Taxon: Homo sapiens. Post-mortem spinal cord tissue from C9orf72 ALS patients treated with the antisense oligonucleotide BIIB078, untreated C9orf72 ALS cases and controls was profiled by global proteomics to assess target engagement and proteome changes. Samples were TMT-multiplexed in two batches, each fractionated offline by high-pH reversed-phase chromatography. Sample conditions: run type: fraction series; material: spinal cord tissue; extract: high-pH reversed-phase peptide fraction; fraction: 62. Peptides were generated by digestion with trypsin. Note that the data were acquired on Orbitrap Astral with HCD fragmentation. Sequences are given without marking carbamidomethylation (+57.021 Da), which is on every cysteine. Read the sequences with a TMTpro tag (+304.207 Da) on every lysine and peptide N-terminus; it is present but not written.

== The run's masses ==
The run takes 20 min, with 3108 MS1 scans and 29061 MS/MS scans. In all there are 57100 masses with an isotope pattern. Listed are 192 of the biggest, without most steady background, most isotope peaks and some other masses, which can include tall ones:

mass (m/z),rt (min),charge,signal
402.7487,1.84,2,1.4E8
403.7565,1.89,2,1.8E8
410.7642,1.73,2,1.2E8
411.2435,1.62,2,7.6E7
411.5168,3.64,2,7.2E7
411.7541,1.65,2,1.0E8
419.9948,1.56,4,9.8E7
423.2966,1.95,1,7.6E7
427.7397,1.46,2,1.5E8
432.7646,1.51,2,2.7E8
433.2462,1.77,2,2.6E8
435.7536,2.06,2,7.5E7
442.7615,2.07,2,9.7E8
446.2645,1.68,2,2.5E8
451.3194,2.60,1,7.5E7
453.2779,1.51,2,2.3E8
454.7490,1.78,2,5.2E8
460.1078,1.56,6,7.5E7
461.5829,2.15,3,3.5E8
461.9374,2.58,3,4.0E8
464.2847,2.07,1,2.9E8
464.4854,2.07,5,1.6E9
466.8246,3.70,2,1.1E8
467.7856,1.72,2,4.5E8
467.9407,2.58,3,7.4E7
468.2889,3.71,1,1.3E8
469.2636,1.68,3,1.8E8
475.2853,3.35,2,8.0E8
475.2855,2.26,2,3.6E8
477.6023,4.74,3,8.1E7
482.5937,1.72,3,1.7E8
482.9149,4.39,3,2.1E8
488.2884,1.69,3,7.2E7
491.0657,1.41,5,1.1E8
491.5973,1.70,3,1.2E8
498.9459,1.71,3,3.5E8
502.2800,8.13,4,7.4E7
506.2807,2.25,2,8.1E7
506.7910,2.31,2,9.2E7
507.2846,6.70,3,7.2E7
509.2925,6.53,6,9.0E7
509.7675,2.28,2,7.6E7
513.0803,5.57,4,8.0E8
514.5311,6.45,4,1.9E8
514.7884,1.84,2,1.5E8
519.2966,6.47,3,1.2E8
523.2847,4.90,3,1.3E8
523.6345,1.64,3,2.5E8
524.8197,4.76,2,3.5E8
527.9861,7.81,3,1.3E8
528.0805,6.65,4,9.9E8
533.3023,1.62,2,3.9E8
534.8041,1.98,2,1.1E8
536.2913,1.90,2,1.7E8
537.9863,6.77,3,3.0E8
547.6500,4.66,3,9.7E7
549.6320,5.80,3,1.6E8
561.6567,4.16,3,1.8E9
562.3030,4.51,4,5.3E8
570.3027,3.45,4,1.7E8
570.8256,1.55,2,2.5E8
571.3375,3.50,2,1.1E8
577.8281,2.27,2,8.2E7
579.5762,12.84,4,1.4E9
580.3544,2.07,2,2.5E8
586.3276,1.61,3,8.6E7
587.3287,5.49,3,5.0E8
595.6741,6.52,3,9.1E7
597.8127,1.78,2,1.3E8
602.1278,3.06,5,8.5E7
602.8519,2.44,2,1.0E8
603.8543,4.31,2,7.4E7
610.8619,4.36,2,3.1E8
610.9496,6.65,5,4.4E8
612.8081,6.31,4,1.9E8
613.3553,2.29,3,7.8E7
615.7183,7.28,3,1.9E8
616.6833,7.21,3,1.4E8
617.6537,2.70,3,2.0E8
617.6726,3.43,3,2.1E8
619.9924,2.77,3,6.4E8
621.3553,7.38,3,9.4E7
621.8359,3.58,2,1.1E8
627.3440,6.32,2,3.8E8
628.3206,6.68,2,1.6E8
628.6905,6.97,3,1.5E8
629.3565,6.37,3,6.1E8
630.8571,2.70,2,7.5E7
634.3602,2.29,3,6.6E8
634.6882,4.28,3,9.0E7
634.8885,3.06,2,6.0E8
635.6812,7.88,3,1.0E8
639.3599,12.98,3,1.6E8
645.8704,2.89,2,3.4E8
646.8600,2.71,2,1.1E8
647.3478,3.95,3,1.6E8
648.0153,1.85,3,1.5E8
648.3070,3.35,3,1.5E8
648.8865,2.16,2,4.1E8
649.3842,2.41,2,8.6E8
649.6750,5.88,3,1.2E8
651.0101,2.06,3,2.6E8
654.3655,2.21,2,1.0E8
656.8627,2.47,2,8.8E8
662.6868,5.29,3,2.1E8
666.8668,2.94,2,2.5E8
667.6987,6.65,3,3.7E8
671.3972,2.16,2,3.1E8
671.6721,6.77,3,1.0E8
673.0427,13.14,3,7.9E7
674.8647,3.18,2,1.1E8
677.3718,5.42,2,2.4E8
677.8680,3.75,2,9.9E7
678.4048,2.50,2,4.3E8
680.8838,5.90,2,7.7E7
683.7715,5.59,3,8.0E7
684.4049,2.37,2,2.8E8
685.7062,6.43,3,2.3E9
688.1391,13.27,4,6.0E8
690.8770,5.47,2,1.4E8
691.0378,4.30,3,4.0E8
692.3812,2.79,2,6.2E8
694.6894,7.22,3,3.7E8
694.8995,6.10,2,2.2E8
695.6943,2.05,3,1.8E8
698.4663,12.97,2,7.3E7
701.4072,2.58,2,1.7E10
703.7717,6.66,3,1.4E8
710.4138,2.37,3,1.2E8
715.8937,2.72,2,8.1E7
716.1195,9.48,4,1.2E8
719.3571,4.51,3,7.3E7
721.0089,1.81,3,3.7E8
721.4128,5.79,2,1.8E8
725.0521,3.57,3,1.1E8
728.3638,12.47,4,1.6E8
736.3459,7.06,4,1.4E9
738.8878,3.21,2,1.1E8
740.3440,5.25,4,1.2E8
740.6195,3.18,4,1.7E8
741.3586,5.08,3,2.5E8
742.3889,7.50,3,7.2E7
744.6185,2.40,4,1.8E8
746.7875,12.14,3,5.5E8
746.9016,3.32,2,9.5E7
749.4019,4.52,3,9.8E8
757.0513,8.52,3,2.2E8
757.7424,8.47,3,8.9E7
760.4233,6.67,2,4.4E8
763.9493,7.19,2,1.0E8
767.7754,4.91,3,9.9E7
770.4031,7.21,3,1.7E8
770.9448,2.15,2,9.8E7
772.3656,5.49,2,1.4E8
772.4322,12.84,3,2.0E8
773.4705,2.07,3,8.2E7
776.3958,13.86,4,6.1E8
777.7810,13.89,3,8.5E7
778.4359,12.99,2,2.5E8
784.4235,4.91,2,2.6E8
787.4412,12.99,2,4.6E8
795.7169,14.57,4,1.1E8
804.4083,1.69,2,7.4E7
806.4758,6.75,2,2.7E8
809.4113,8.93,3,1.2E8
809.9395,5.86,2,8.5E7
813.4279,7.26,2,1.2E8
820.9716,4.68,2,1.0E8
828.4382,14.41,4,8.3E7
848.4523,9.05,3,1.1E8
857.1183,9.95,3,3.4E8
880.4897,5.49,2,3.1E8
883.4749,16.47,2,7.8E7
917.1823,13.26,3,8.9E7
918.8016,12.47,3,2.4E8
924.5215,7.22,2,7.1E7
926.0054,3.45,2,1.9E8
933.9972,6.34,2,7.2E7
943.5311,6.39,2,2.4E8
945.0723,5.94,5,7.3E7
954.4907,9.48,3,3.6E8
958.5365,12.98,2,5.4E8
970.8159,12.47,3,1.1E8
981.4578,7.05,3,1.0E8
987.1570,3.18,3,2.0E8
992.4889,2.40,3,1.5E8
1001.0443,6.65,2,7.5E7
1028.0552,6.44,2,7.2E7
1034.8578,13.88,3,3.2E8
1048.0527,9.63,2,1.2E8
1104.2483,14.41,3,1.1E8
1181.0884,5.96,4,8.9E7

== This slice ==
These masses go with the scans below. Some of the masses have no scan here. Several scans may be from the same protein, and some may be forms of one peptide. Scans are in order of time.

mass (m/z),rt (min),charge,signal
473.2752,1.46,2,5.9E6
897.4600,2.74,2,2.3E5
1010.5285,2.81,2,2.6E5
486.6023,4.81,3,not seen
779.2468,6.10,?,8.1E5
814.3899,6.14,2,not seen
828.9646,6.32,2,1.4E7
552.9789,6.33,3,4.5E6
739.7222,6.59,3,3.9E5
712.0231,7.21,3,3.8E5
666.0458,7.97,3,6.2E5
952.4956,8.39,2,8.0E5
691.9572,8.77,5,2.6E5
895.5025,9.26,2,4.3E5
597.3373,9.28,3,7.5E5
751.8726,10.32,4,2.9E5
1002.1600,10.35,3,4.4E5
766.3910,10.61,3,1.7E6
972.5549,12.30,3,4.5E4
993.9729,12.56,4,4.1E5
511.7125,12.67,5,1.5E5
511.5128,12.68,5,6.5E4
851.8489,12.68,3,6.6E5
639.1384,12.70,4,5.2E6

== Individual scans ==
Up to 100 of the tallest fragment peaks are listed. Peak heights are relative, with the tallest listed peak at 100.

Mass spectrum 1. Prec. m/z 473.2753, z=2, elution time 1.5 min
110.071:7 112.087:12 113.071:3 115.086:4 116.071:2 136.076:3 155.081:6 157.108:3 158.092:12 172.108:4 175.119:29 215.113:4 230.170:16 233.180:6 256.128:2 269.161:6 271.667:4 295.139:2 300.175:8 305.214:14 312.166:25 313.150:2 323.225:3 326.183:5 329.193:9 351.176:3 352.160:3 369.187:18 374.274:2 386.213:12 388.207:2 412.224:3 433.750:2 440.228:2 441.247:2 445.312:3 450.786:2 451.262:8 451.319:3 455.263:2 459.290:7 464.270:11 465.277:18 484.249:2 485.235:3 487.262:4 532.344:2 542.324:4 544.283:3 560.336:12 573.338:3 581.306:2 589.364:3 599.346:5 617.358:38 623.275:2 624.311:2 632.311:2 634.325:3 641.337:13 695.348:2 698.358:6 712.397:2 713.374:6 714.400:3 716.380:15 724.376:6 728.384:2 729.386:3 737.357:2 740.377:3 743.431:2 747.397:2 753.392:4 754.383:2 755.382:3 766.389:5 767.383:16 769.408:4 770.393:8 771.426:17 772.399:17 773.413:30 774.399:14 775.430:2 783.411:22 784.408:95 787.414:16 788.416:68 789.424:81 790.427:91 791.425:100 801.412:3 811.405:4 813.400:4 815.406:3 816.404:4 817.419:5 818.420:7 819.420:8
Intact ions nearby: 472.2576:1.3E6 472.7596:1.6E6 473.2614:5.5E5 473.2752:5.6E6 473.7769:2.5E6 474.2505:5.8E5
Peaks accounted for: 112.087 is Imm-R-NH3; 157.108 is y1-H2O; 158.092 is y1-NH3; 175.119 is y1; 215.113 is y2-NH3; 305.214 is cleaved tag; 312.166 is y3-NH3; 329.193 is y3; 369.187 is y4-NH3; 374.274 is a1; 386.213 is y4; 459.290 is b2; 464.270 is precursor-H2O++; 487.262 is y5; 532.344 is a3; 542.324 is b3-H2O; 544.283 is y6; 560.336 is b3; 589.364 is a4; 599.346 is b4-H2O; 617.358 is b4; 743.431 is a6; 771.426 is b6
Rank 1: PGTGPGR (secure)

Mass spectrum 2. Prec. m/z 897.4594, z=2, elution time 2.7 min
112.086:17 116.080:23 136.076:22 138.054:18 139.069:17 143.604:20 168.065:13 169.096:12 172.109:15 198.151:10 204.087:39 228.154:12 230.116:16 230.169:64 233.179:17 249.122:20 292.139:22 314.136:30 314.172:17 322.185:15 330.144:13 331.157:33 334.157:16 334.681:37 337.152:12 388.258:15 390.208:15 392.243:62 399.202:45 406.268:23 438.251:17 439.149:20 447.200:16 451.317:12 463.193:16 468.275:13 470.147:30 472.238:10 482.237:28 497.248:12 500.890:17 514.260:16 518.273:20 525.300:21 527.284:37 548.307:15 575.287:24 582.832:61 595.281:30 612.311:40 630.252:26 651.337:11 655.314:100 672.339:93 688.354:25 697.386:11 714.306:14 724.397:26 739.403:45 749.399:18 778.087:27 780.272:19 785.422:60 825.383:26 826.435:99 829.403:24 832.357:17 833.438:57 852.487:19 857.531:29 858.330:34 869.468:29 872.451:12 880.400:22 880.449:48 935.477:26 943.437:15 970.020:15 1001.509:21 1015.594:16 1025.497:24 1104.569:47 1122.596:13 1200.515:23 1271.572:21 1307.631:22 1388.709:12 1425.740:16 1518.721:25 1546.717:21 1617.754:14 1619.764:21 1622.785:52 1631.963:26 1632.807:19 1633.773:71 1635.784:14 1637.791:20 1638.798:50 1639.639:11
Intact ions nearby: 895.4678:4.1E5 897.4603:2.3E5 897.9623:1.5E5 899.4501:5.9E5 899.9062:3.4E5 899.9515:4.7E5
Peaks accounted for: 112.086 is Imm-R-NH3; 390.208 is y3; 392.243 is b1; 518.273 is y4; 575.287 is y5; 655.314 is y6-NH3; 672.339 is y6; 785.422 is y7; 880.449 is b5; 1025.497 is y9-NH3; 1104.569 is b7-H2O; 1271.572 is y11-H2O
Rank 1: SISCQEIPGQQSR (secure)

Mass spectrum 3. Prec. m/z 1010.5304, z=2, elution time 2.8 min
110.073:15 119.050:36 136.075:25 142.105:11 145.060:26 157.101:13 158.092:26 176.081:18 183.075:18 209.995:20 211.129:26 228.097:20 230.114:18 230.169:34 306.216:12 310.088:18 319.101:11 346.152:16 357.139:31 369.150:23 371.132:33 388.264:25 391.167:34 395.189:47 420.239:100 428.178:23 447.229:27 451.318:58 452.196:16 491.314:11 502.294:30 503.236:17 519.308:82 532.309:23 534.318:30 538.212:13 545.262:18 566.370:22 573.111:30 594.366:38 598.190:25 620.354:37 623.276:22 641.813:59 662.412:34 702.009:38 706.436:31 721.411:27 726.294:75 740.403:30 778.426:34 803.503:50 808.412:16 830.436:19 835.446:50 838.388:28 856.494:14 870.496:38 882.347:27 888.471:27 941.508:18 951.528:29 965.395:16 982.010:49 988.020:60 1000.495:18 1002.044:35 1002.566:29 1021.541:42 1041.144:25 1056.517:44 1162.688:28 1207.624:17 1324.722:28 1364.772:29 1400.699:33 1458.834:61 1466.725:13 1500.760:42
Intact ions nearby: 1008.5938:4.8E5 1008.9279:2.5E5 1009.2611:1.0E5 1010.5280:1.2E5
Peaks accounted for: 136.075 is Imm-Y; 420.239 is b1; 451.318 is y1; 491.314 is a2; 519.308 is b2; 620.354 is b3; 641.813 is y9-NH3++; 662.412 is y3; 721.411 is b4; 778.426 is b5; 1056.517 is b7; 1400.699 is y10
Rank 1: DVTTGYDSSQPNK (secure)

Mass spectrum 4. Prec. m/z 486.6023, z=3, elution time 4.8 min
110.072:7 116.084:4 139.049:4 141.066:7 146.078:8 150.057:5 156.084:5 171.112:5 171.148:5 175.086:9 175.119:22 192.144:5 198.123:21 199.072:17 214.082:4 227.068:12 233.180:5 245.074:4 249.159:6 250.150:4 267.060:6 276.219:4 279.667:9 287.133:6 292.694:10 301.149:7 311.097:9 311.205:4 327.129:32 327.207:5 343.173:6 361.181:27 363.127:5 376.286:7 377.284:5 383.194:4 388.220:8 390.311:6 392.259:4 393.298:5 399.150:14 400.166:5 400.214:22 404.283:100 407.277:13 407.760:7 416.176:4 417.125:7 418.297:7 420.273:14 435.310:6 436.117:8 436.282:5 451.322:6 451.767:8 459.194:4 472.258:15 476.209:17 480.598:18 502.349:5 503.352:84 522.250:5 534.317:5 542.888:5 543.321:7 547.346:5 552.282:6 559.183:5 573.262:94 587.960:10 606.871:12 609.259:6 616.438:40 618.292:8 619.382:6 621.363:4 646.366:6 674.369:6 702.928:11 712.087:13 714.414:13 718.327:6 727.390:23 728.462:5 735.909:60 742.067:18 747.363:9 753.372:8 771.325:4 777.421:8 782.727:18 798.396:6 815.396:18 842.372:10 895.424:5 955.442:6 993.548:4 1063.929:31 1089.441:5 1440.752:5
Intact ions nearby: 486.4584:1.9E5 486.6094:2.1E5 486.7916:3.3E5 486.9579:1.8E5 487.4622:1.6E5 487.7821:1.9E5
Peaks accounted for: 175.119 is y1; 287.133 is y5++; 343.173 is y3-H2O; 361.181 is y3; 376.286 is a1; 383.194 is int(LAT(-18.01)D); 399.150 is int(DPDA); 404.283 is b1; 476.209 is y4; 480.598 is precursor-H2O+++; 503.352 is b2; 573.262 is y5; 616.438 is b3; 771.325 is y7; 842.372 is y8; 955.442 is y9
Rank 1: VVLAT(-18.01)DPDADR (uncertain) or VVLATD(-18.01)PDADR (outside chance)
Same sequence; the site is what is uncertain.

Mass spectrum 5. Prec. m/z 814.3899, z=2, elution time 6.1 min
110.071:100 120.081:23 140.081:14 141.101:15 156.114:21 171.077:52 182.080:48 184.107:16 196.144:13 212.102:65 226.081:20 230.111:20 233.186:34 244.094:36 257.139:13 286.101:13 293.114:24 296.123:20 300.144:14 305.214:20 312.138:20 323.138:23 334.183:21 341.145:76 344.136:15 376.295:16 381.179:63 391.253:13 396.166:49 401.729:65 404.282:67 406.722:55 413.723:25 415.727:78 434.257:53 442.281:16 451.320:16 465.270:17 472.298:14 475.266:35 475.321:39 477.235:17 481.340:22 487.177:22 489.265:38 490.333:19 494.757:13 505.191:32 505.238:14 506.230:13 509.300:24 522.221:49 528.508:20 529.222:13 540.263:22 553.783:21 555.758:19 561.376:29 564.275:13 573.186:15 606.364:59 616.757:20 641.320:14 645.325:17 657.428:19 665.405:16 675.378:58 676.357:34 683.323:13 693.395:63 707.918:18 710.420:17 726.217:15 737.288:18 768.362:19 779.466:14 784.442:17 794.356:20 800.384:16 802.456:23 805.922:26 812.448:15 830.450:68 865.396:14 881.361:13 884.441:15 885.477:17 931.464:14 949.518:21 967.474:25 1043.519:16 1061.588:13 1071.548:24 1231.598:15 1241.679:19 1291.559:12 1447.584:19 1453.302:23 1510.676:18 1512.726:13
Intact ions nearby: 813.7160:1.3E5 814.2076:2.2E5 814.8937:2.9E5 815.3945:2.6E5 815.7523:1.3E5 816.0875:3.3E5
Peaks accounted for: 110.071 is Imm-H; 120.081 is Imm-F; 182.080 is y1; 293.114 is y2-H2O; 305.214 is cleaved tag; 323.138 is int(EPN-H2O); 341.145 is int(EPN); 376.295 is a1; 404.282 is b1; 406.722 is b5-H2O++; 415.727 is b5++; 475.321 is b2; 489.265 is b6++; 505.191 is y4-NH3; 522.221 is y4; 553.783 is b7++; 606.364 is b3; 675.378 is b4-H2O; 693.395 is b4; 802.456 is a5; 812.448 is b5-H2O; 830.450 is b5
Rank 1: VAMSHFEPNEY (secure)

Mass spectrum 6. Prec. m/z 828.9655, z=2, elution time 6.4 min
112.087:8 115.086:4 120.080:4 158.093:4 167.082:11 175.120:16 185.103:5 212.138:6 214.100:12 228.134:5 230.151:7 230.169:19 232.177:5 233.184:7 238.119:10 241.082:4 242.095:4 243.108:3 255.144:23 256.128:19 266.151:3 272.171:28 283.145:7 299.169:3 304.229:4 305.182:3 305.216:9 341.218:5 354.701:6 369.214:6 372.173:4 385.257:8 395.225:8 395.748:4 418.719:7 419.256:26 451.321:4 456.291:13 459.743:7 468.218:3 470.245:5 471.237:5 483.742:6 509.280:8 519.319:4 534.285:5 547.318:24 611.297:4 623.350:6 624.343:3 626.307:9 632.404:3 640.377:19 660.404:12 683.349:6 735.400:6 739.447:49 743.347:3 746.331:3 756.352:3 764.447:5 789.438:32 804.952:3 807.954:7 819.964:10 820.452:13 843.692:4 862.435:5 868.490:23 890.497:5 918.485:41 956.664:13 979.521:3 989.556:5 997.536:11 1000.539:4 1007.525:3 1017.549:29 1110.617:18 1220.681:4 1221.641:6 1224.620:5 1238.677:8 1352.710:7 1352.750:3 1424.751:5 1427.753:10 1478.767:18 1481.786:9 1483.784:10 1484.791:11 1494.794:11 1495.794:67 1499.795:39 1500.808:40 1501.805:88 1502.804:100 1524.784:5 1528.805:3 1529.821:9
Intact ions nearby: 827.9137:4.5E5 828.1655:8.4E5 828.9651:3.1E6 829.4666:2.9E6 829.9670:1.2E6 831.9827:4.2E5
Peaks accounted for: 112.087 is Imm-R-NH3; 158.093 is y1-NH3; 175.120 is y1; 238.119 is int(PSA-H2O); 255.144 is y2-NH3; 256.128 is int(PSA); 272.171 is y2; 305.216 is cleaved tag; 369.214 is int(PSAL); 385.257 is y3; 419.256 is b1; 456.291 is y4; 519.319 is a2; 547.318 is b2; 623.350 is y6-NH3; 632.404 is a3; 640.377 is y6; 660.404 is b3; 739.447 is y7; 789.438 is b4; 819.964 is precursor-H2O++; 820.452 is precursor-NH3++; 868.490 is y8; 890.497 is a5; 918.485 is b5; 979.521 is y9-H2O; 989.556 is a6; 997.536 is y9; 1000.539 is b6-NH3; 1017.549 is b6; 1110.617 is y10; 1220.681 is y11-H2O; 1221.641 is y11-NH3; 1238.677 is y11
Rank 1: NQLEEVPSALPR (secure)

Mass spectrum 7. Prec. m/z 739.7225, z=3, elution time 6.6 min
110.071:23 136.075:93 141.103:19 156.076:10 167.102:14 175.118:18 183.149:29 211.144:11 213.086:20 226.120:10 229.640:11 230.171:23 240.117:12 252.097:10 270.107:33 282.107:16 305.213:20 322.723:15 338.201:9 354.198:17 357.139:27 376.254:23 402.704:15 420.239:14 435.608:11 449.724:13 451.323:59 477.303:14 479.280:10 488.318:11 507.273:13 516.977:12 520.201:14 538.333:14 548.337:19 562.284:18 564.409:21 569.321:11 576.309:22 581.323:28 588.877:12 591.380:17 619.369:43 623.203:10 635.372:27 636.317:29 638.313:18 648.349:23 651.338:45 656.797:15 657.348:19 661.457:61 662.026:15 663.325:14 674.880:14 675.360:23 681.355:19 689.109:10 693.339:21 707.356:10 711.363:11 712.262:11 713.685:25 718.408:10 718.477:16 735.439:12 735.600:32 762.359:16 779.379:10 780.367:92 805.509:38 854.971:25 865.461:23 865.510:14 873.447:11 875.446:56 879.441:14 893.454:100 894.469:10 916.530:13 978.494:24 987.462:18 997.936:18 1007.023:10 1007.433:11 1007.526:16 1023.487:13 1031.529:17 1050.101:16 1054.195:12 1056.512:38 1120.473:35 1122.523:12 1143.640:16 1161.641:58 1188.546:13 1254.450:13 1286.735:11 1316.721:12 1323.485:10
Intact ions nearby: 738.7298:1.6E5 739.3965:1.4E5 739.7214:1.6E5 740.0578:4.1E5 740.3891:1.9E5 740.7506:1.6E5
Peaks accounted for: 136.075 is Imm-Y; 270.107 is int(PDG); 305.213 is cleaved tag; 322.723 is y3-NH3++; 357.139 is int(PDGS); 420.239 is b1; 451.323 is y1; 479.280 is a2; 507.273 is b2; 564.409 is y2; 581.323 is y9++; 636.317 is b3; 661.457 is y3; 693.339 is b4; 718.477 is y4; 762.359 is b5-H2O; 780.367 is b5; 805.509 is y5; 865.461 is a6; 875.446 is b6-H2O; 893.454 is b6; 1056.512 is b7; 1143.640 is y9-H2O; 1161.641 is y9
Rank 1: DSEGSLYPDGSSGPLK (secure)

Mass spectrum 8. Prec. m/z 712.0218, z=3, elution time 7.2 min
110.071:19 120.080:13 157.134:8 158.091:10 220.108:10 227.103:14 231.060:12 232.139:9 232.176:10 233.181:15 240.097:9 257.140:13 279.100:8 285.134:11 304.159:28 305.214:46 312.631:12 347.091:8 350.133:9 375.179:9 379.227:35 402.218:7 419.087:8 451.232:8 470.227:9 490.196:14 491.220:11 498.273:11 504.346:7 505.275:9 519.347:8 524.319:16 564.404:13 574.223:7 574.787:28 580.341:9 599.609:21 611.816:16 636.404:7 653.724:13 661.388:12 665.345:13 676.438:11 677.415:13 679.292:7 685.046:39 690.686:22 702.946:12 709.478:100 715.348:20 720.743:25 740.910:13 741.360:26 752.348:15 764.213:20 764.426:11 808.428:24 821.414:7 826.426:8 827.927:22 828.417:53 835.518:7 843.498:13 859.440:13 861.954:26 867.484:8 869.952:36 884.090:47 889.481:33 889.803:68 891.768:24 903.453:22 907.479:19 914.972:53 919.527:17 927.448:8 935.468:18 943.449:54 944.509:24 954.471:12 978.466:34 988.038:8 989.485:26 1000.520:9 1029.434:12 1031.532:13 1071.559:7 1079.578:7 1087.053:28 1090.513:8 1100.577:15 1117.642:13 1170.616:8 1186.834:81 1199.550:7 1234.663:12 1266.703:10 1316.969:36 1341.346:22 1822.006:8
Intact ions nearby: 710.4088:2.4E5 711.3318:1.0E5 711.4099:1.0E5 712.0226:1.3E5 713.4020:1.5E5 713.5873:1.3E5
Peaks accounted for: 110.071 is Imm-H; 120.080 is Imm-F; 158.091 is y1-NH3; 304.159 is y2; 305.214 is cleaved tag; 504.346 is a2; 661.388 is b3; 690.686 is precursor-CH4SO+++; 715.348 is y6; 808.428 is b4; 828.417 is y7; 889.481 is b5-H2O; 907.479 is b5; 943.449 is y8; 1090.513 is y9
Rank 1: INEM(+15.99)VHFDLPGQEER (secure)

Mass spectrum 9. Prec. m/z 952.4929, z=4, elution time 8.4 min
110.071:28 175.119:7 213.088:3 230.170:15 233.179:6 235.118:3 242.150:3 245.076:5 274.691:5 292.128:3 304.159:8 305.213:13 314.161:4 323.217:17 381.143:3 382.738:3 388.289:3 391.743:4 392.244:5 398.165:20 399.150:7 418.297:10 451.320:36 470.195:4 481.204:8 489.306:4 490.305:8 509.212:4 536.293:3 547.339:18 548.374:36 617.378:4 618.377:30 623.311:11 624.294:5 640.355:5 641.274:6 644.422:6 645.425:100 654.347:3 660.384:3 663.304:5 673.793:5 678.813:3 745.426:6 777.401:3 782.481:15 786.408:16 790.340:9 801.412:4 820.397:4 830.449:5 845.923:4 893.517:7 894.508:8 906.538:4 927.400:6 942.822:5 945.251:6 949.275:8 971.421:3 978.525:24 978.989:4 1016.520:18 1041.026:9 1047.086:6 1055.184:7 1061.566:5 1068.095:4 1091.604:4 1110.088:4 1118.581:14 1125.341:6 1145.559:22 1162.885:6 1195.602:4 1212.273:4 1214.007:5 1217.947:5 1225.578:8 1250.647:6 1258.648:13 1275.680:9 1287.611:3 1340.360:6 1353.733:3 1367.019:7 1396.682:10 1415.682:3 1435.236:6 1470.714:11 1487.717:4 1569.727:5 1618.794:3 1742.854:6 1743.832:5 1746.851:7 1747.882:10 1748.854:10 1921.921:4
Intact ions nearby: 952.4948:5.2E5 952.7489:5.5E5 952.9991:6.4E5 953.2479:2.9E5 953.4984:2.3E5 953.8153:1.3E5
Peaks accounted for: 110.071 is Imm-H; 213.088 is int(PD); 235.118 is int(HP); 245.076 is int(DE); 274.691 is y2++; 292.128 is int(YQ); 305.213 is cleaved tag; 323.217 is y3++; 391.743 is y4++; 398.165 is int(DPGQ); 399.150 is int(PDAD); 418.297 is b1; 451.320 is y1; 547.339 is b2; 548.374 is y2; 618.377 is b3; 641.274 is int(PDADEL); 645.425 is y3; 777.401 is y11-H2O++; 782.481 is y4; 786.408 is y11++; 830.449 is b5; 893.517 is y5-NH3; 894.508 is b11++; 978.525 is b13-H2O++; 1016.520 is b7; 1118.581 is b15++; 1145.559 is b8; 1195.602 is b17++; 1250.647 is b18-H2O++; 1258.648 is b9
Rank 1: LEAPDADELPKGEFDPGQDTYQHPPK (secure)

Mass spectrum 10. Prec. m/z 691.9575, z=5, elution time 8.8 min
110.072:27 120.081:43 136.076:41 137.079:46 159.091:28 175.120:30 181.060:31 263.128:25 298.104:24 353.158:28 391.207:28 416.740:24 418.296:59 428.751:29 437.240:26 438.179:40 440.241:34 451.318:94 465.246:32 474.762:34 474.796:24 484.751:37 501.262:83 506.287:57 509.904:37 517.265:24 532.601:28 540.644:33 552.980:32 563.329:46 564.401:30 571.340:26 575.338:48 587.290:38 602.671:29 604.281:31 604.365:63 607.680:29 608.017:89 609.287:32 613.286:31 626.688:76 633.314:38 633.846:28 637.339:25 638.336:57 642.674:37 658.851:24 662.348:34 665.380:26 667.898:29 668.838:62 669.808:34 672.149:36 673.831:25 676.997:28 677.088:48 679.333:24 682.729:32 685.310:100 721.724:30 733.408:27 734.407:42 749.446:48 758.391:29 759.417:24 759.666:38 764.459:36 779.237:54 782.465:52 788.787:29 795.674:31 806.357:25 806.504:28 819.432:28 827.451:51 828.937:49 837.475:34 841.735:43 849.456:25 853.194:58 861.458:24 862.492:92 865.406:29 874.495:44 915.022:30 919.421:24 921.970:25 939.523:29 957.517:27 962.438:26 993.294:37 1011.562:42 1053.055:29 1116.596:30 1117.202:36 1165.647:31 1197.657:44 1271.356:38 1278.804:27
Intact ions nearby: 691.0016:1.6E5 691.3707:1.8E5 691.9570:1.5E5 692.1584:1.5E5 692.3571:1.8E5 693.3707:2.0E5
Peaks accounted for: 110.072 is Imm-H; 120.081 is Imm-F; 353.158 is int(GGHT); 418.296 is b1; 428.751 is y6-H2O++; 437.240 is int(PPEL); 451.318 is y1; 506.287 is y7++; 575.338 is y13+++; 604.365 is b3; 607.680 is y14+++; 626.688 is y15+++; 733.408 is b4; 749.446 is y11++; 861.458 is b5; 862.492 is y13++; 874.495 is y6; 939.523 is y15++; 1011.562 is y7; 1053.055 is y17-NH3++
Rank 1: IGEEQSAEDAEDGPPELLFIHGGHTAK (probable)

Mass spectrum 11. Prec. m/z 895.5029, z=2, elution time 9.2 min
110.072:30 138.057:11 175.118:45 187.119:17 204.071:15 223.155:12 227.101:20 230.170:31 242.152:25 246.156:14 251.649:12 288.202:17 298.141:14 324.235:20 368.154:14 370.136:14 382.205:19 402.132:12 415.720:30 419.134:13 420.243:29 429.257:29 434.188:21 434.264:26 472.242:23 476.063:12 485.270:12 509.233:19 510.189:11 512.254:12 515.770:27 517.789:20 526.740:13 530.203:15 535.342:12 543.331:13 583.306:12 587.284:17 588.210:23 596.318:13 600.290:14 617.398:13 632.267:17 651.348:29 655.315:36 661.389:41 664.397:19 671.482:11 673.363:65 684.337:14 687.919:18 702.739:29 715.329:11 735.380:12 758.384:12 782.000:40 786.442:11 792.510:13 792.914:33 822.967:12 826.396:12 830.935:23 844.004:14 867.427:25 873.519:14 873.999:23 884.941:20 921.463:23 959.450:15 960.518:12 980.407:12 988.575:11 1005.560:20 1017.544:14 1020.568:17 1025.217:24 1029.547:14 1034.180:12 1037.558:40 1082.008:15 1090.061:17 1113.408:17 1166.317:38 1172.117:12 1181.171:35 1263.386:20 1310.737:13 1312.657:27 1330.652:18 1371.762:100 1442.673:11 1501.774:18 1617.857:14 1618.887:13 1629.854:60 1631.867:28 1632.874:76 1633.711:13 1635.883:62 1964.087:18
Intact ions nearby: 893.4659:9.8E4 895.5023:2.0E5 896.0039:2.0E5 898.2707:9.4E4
Peaks accounted for: 175.118 is y1; 288.202 is y2; 420.243 is b1; 661.389 is b3; 673.363 is y5; 786.442 is y6
Rank 1: DLQITEIQEQLR (probable)

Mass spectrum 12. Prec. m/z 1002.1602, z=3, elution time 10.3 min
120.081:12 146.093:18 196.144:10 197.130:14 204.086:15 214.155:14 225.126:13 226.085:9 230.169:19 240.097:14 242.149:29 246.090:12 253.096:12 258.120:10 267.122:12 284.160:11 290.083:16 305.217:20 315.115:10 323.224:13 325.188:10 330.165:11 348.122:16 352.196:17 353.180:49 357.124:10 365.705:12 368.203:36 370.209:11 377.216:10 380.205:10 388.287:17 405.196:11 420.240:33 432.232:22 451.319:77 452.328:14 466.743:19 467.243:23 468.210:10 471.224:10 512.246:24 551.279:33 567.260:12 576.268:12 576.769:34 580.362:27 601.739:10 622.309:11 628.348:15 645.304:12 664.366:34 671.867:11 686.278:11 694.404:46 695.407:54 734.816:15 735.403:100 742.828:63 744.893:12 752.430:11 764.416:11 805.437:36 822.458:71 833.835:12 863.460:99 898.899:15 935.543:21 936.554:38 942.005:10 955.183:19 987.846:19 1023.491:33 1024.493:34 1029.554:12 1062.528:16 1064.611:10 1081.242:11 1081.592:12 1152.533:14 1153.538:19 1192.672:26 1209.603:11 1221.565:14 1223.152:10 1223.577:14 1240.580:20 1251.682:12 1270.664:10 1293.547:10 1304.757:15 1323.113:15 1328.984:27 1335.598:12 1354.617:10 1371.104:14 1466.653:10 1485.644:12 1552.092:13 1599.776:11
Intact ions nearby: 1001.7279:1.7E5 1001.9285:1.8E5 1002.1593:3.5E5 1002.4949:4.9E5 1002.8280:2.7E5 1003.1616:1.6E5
Peaks accounted for: 330.165 is int(SEL); 348.122 is int(MSE); 370.209 is int(LQQ); 420.240 is b1; 451.319 is y1; 551.279 is b2; 580.362 is y2; 664.366 is b3; 694.404 is y3; 735.403 is b4; 805.437 is y4-NH3; 822.458 is y4; 863.460 is b5; 935.543 is y5; 1023.491 is b6; 1024.493 is b6 13C; 1152.533 is b7; 1153.538 is b7 13C; 1221.565 is b8-H2O; 1304.757 is y8; 1335.598 is b9-H2O
Rank 1: DMLAQCESNMSELQQLQNEK (secure)

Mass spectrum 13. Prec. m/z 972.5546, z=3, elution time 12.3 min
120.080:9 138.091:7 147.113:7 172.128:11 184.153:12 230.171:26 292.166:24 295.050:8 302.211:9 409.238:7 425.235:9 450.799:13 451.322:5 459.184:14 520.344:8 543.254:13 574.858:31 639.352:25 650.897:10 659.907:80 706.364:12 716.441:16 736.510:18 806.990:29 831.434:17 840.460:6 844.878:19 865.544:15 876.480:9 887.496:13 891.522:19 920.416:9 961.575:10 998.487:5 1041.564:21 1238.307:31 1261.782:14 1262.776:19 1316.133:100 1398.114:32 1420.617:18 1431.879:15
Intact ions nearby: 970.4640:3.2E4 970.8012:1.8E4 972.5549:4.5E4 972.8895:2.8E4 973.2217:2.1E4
Peaks accounted for: 120.080 is Imm-F; 450.799 is b2++; 451.322 is y1; 574.858 is b4++; 650.897 is b6-H2O++; 659.907 is b6++; 716.441 is b7++; 806.990 is b9-NH3++; 831.434 is y4; 1041.564 is y6; 1261.782 is b5; 1262.776 is b5 13C; 1431.879 is b7
Rank 1: KYFTLGLPTGSTPLGCYK (probable)

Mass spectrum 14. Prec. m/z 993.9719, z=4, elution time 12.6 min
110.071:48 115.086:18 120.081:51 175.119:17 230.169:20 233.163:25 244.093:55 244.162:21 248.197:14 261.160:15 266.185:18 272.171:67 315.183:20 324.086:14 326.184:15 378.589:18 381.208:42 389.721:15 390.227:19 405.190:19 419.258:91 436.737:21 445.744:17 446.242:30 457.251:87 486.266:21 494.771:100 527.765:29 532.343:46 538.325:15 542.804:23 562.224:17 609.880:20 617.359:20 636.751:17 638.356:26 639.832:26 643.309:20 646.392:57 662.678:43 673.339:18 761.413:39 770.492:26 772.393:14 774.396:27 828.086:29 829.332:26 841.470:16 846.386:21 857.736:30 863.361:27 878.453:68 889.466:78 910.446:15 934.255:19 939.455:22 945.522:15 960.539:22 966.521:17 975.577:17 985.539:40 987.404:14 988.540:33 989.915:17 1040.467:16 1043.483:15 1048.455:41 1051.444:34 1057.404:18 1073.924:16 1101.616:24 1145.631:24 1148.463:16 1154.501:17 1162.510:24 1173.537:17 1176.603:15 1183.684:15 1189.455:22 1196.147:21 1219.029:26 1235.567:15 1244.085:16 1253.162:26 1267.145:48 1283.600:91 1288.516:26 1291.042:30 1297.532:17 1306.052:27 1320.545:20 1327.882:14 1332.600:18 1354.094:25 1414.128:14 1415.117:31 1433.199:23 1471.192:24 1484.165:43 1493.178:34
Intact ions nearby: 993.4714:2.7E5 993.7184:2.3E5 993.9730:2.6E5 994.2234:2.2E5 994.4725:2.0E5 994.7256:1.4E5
Peaks accounted for: 120.081 is Imm-F; 175.119 is y1; 272.171 is y2; 326.184 is y3-NH3; 419.258 is b1; 532.343 is b2; 646.392 is b3; 761.413 is b4; 889.466 is b5; 960.539 is a6; 966.521 is b14++; 987.404 is y8-NH3; 988.540 is b6; 1101.616 is b7; 1189.455 is y10-NH3; 1267.145 is b19++
Rank 1: NLNDQVLFIDQGNRPLFEDMTDSDCRDN(+0.98)APR picked at isotope +2 (favoured) or NLNDQVLFIDQGN(+0.98)RPLFEDMTDSDCRDNAPR picked at isotope +2 (outside chance)

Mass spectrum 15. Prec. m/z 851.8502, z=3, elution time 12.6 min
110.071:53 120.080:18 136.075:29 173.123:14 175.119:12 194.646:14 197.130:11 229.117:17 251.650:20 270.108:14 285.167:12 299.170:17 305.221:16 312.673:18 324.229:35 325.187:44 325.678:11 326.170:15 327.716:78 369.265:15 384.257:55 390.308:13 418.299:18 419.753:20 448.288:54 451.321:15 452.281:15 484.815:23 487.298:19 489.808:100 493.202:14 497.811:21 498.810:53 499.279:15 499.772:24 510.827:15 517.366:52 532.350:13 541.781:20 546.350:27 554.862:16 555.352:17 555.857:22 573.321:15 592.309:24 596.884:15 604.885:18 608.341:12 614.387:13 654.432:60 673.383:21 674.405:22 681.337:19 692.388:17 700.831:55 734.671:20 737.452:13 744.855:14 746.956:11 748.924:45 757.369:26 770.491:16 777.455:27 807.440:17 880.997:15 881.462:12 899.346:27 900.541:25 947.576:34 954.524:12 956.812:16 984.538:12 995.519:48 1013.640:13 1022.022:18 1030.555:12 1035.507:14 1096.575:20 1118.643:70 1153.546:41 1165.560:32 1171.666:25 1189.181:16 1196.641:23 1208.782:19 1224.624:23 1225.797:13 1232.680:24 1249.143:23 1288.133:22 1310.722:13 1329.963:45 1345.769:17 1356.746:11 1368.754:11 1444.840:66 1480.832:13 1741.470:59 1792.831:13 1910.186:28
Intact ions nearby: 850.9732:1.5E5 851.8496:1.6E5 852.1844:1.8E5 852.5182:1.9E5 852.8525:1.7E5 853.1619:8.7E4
Peaks accounted for: 110.071 is Imm-H; 175.119 is y1; 324.229 is int(PLL); 325.187 is int(NPL); 327.716 is b3++; 384.257 is b4++; 390.308 is a1; 418.299 is b1; 448.288 is b5++; 487.298 is y4; 489.808 is b6-H2O++; 498.810 is b6++; 517.366 is b2; 546.350 is b7-H2O++; 555.352 is b7++; 555.857 is b7++ 13C; 604.885 is b8++; 608.341 is y11-NH3++; 654.432 is b3; 673.383 is y12++; 746.956 is b11++; 900.541 is b14-NH3++; 947.576 is y8; 1118.643 is y10; 1208.782 is b8; 1232.680 is y11; 1345.769 is y12; 1444.840 is y13
Rank 1: LVHLQTLVLNGNPLLHAQLR (secure)

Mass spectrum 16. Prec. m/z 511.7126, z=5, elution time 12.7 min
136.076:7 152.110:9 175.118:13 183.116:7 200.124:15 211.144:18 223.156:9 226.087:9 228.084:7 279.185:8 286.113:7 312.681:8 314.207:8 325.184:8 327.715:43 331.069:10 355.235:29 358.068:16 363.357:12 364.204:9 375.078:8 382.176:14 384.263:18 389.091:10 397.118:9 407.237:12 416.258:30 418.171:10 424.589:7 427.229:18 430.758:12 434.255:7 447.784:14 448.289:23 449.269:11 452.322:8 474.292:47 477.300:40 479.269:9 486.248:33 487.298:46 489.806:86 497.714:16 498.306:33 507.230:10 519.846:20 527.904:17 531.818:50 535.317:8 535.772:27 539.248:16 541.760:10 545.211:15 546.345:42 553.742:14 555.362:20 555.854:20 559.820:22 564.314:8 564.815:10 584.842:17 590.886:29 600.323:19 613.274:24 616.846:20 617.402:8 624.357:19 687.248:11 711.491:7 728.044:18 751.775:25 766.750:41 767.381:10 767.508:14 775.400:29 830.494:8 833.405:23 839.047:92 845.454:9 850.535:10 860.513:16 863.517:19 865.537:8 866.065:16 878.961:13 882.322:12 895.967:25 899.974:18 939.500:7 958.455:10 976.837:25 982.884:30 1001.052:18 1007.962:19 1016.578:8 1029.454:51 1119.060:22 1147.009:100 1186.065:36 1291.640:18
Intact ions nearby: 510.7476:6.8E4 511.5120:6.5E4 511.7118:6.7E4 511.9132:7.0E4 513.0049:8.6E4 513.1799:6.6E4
Peaks accounted for: 175.118 is y1; 200.124 is y3-NH3++; 286.113 is int(NGN); 312.681 is y5++; 314.207 is int(TLV); 325.184 is int(NPL); 327.715 is b3++; 384.263 is b4++; 416.258 is y3; 448.289 is b5++; 449.269 is y12+++; 474.292 is y8++; 487.298 is y4; 489.806 is b6-H2O++; 546.345 is b7-H2O++; 555.362 is b7++; 559.820 is y10++; 616.846 is y11++; 624.357 is y5; 767.508 is b4; 850.535 is y7
Rank 1: LVHLQTLVLNGNPLLHAQLR picked at isotope +1 (secure)

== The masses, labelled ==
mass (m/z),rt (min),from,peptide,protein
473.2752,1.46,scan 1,PGTGPGR,PRELP
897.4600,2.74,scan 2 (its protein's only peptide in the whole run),SISCQEIPGQQSR,CFP (rests on one peptide)
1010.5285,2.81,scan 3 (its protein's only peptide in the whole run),DVTTGYDSSQPNK,PGM2L1 (rests on one peptide)
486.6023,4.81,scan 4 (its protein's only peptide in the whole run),VVLAT(-18.01)DPDADR (site uncertain),PGM2L1 (rests on one peptide)
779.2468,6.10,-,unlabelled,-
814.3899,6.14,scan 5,VAMSHFEPNEY,ACO2
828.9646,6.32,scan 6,NQLEEVPSALPR,PRELP
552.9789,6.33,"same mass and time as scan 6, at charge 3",NQLEEVPSALPR,PRELP
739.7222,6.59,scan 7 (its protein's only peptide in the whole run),DSEGSLYPDGSSGPLK,HEPH (rests on one peptide)
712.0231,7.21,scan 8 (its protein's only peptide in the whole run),INEM(+15.99)VHFDLPGQEER,ATAD3A (rests on one peptide)
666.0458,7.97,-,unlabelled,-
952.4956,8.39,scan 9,LEAPDADELPKGEFDPGQDTYQHPPK,ACO2
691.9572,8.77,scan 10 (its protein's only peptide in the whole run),IGEEQSAEDAEDGPPELLFIHGGHTAK,RBBP7 (rests on one peptide)
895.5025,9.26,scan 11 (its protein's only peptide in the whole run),DLQITEIQEQLR,BRAP (rests on one peptide)
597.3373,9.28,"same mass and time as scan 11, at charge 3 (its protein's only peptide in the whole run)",DLQITEIQEQLR,BRAP (rests on one peptide)
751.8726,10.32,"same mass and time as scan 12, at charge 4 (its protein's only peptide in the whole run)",DMLAQCESNMSELQQLQNEK,STK10 (rests on one peptide)
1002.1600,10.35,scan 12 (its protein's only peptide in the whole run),DMLAQCESNMSELQQLQNEK,STK10 (rests on one peptide)
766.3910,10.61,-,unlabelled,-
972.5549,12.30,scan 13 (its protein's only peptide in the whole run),KYFTLGLPTGSTPLGCYK,GNPDA1 (rests on one peptide)
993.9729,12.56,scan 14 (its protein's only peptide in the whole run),NLNDQVLFIDQGNRPLFEDMTDSDCRDN(+0.98)APR picked at isotope +2 (uncertain),IL18 (rests on one peptide)
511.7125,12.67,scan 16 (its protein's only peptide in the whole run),LVHLQTLVLNGNPLLHAQLR picked at isotope +1,FLII (rests on one peptide)
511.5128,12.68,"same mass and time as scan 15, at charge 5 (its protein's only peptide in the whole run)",LVHLQTLVLNGNPLLHAQLR,FLII (rests on one peptide)
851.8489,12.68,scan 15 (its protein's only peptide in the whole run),LVHLQTLVLNGNPLLHAQLR,FLII (rests on one peptide)
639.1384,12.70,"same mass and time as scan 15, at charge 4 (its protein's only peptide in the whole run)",LVHLQTLVLNGNPLLHAQLR,FLII (rests on one peptide)

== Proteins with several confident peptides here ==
- Scans 1 and 6: 2 peptides of Prolargin (PRELP, P51888). These scans cover residues 28-34 and 160-171 of its 382 residues.
- Scans 3 and 4: 2 peptides of Glucose 1,6-bisphosphate synthase (PGM2L1, Q6PCE3). These scans cover residues 327-337 and 530-542 of its 622 residues.
- Scans 5 and 9: 2 peptides of Aconitate hydratase, mitochondrial (ACO2, Q99798). These scans cover residues 32-42 and 524-549 of its 780 residues.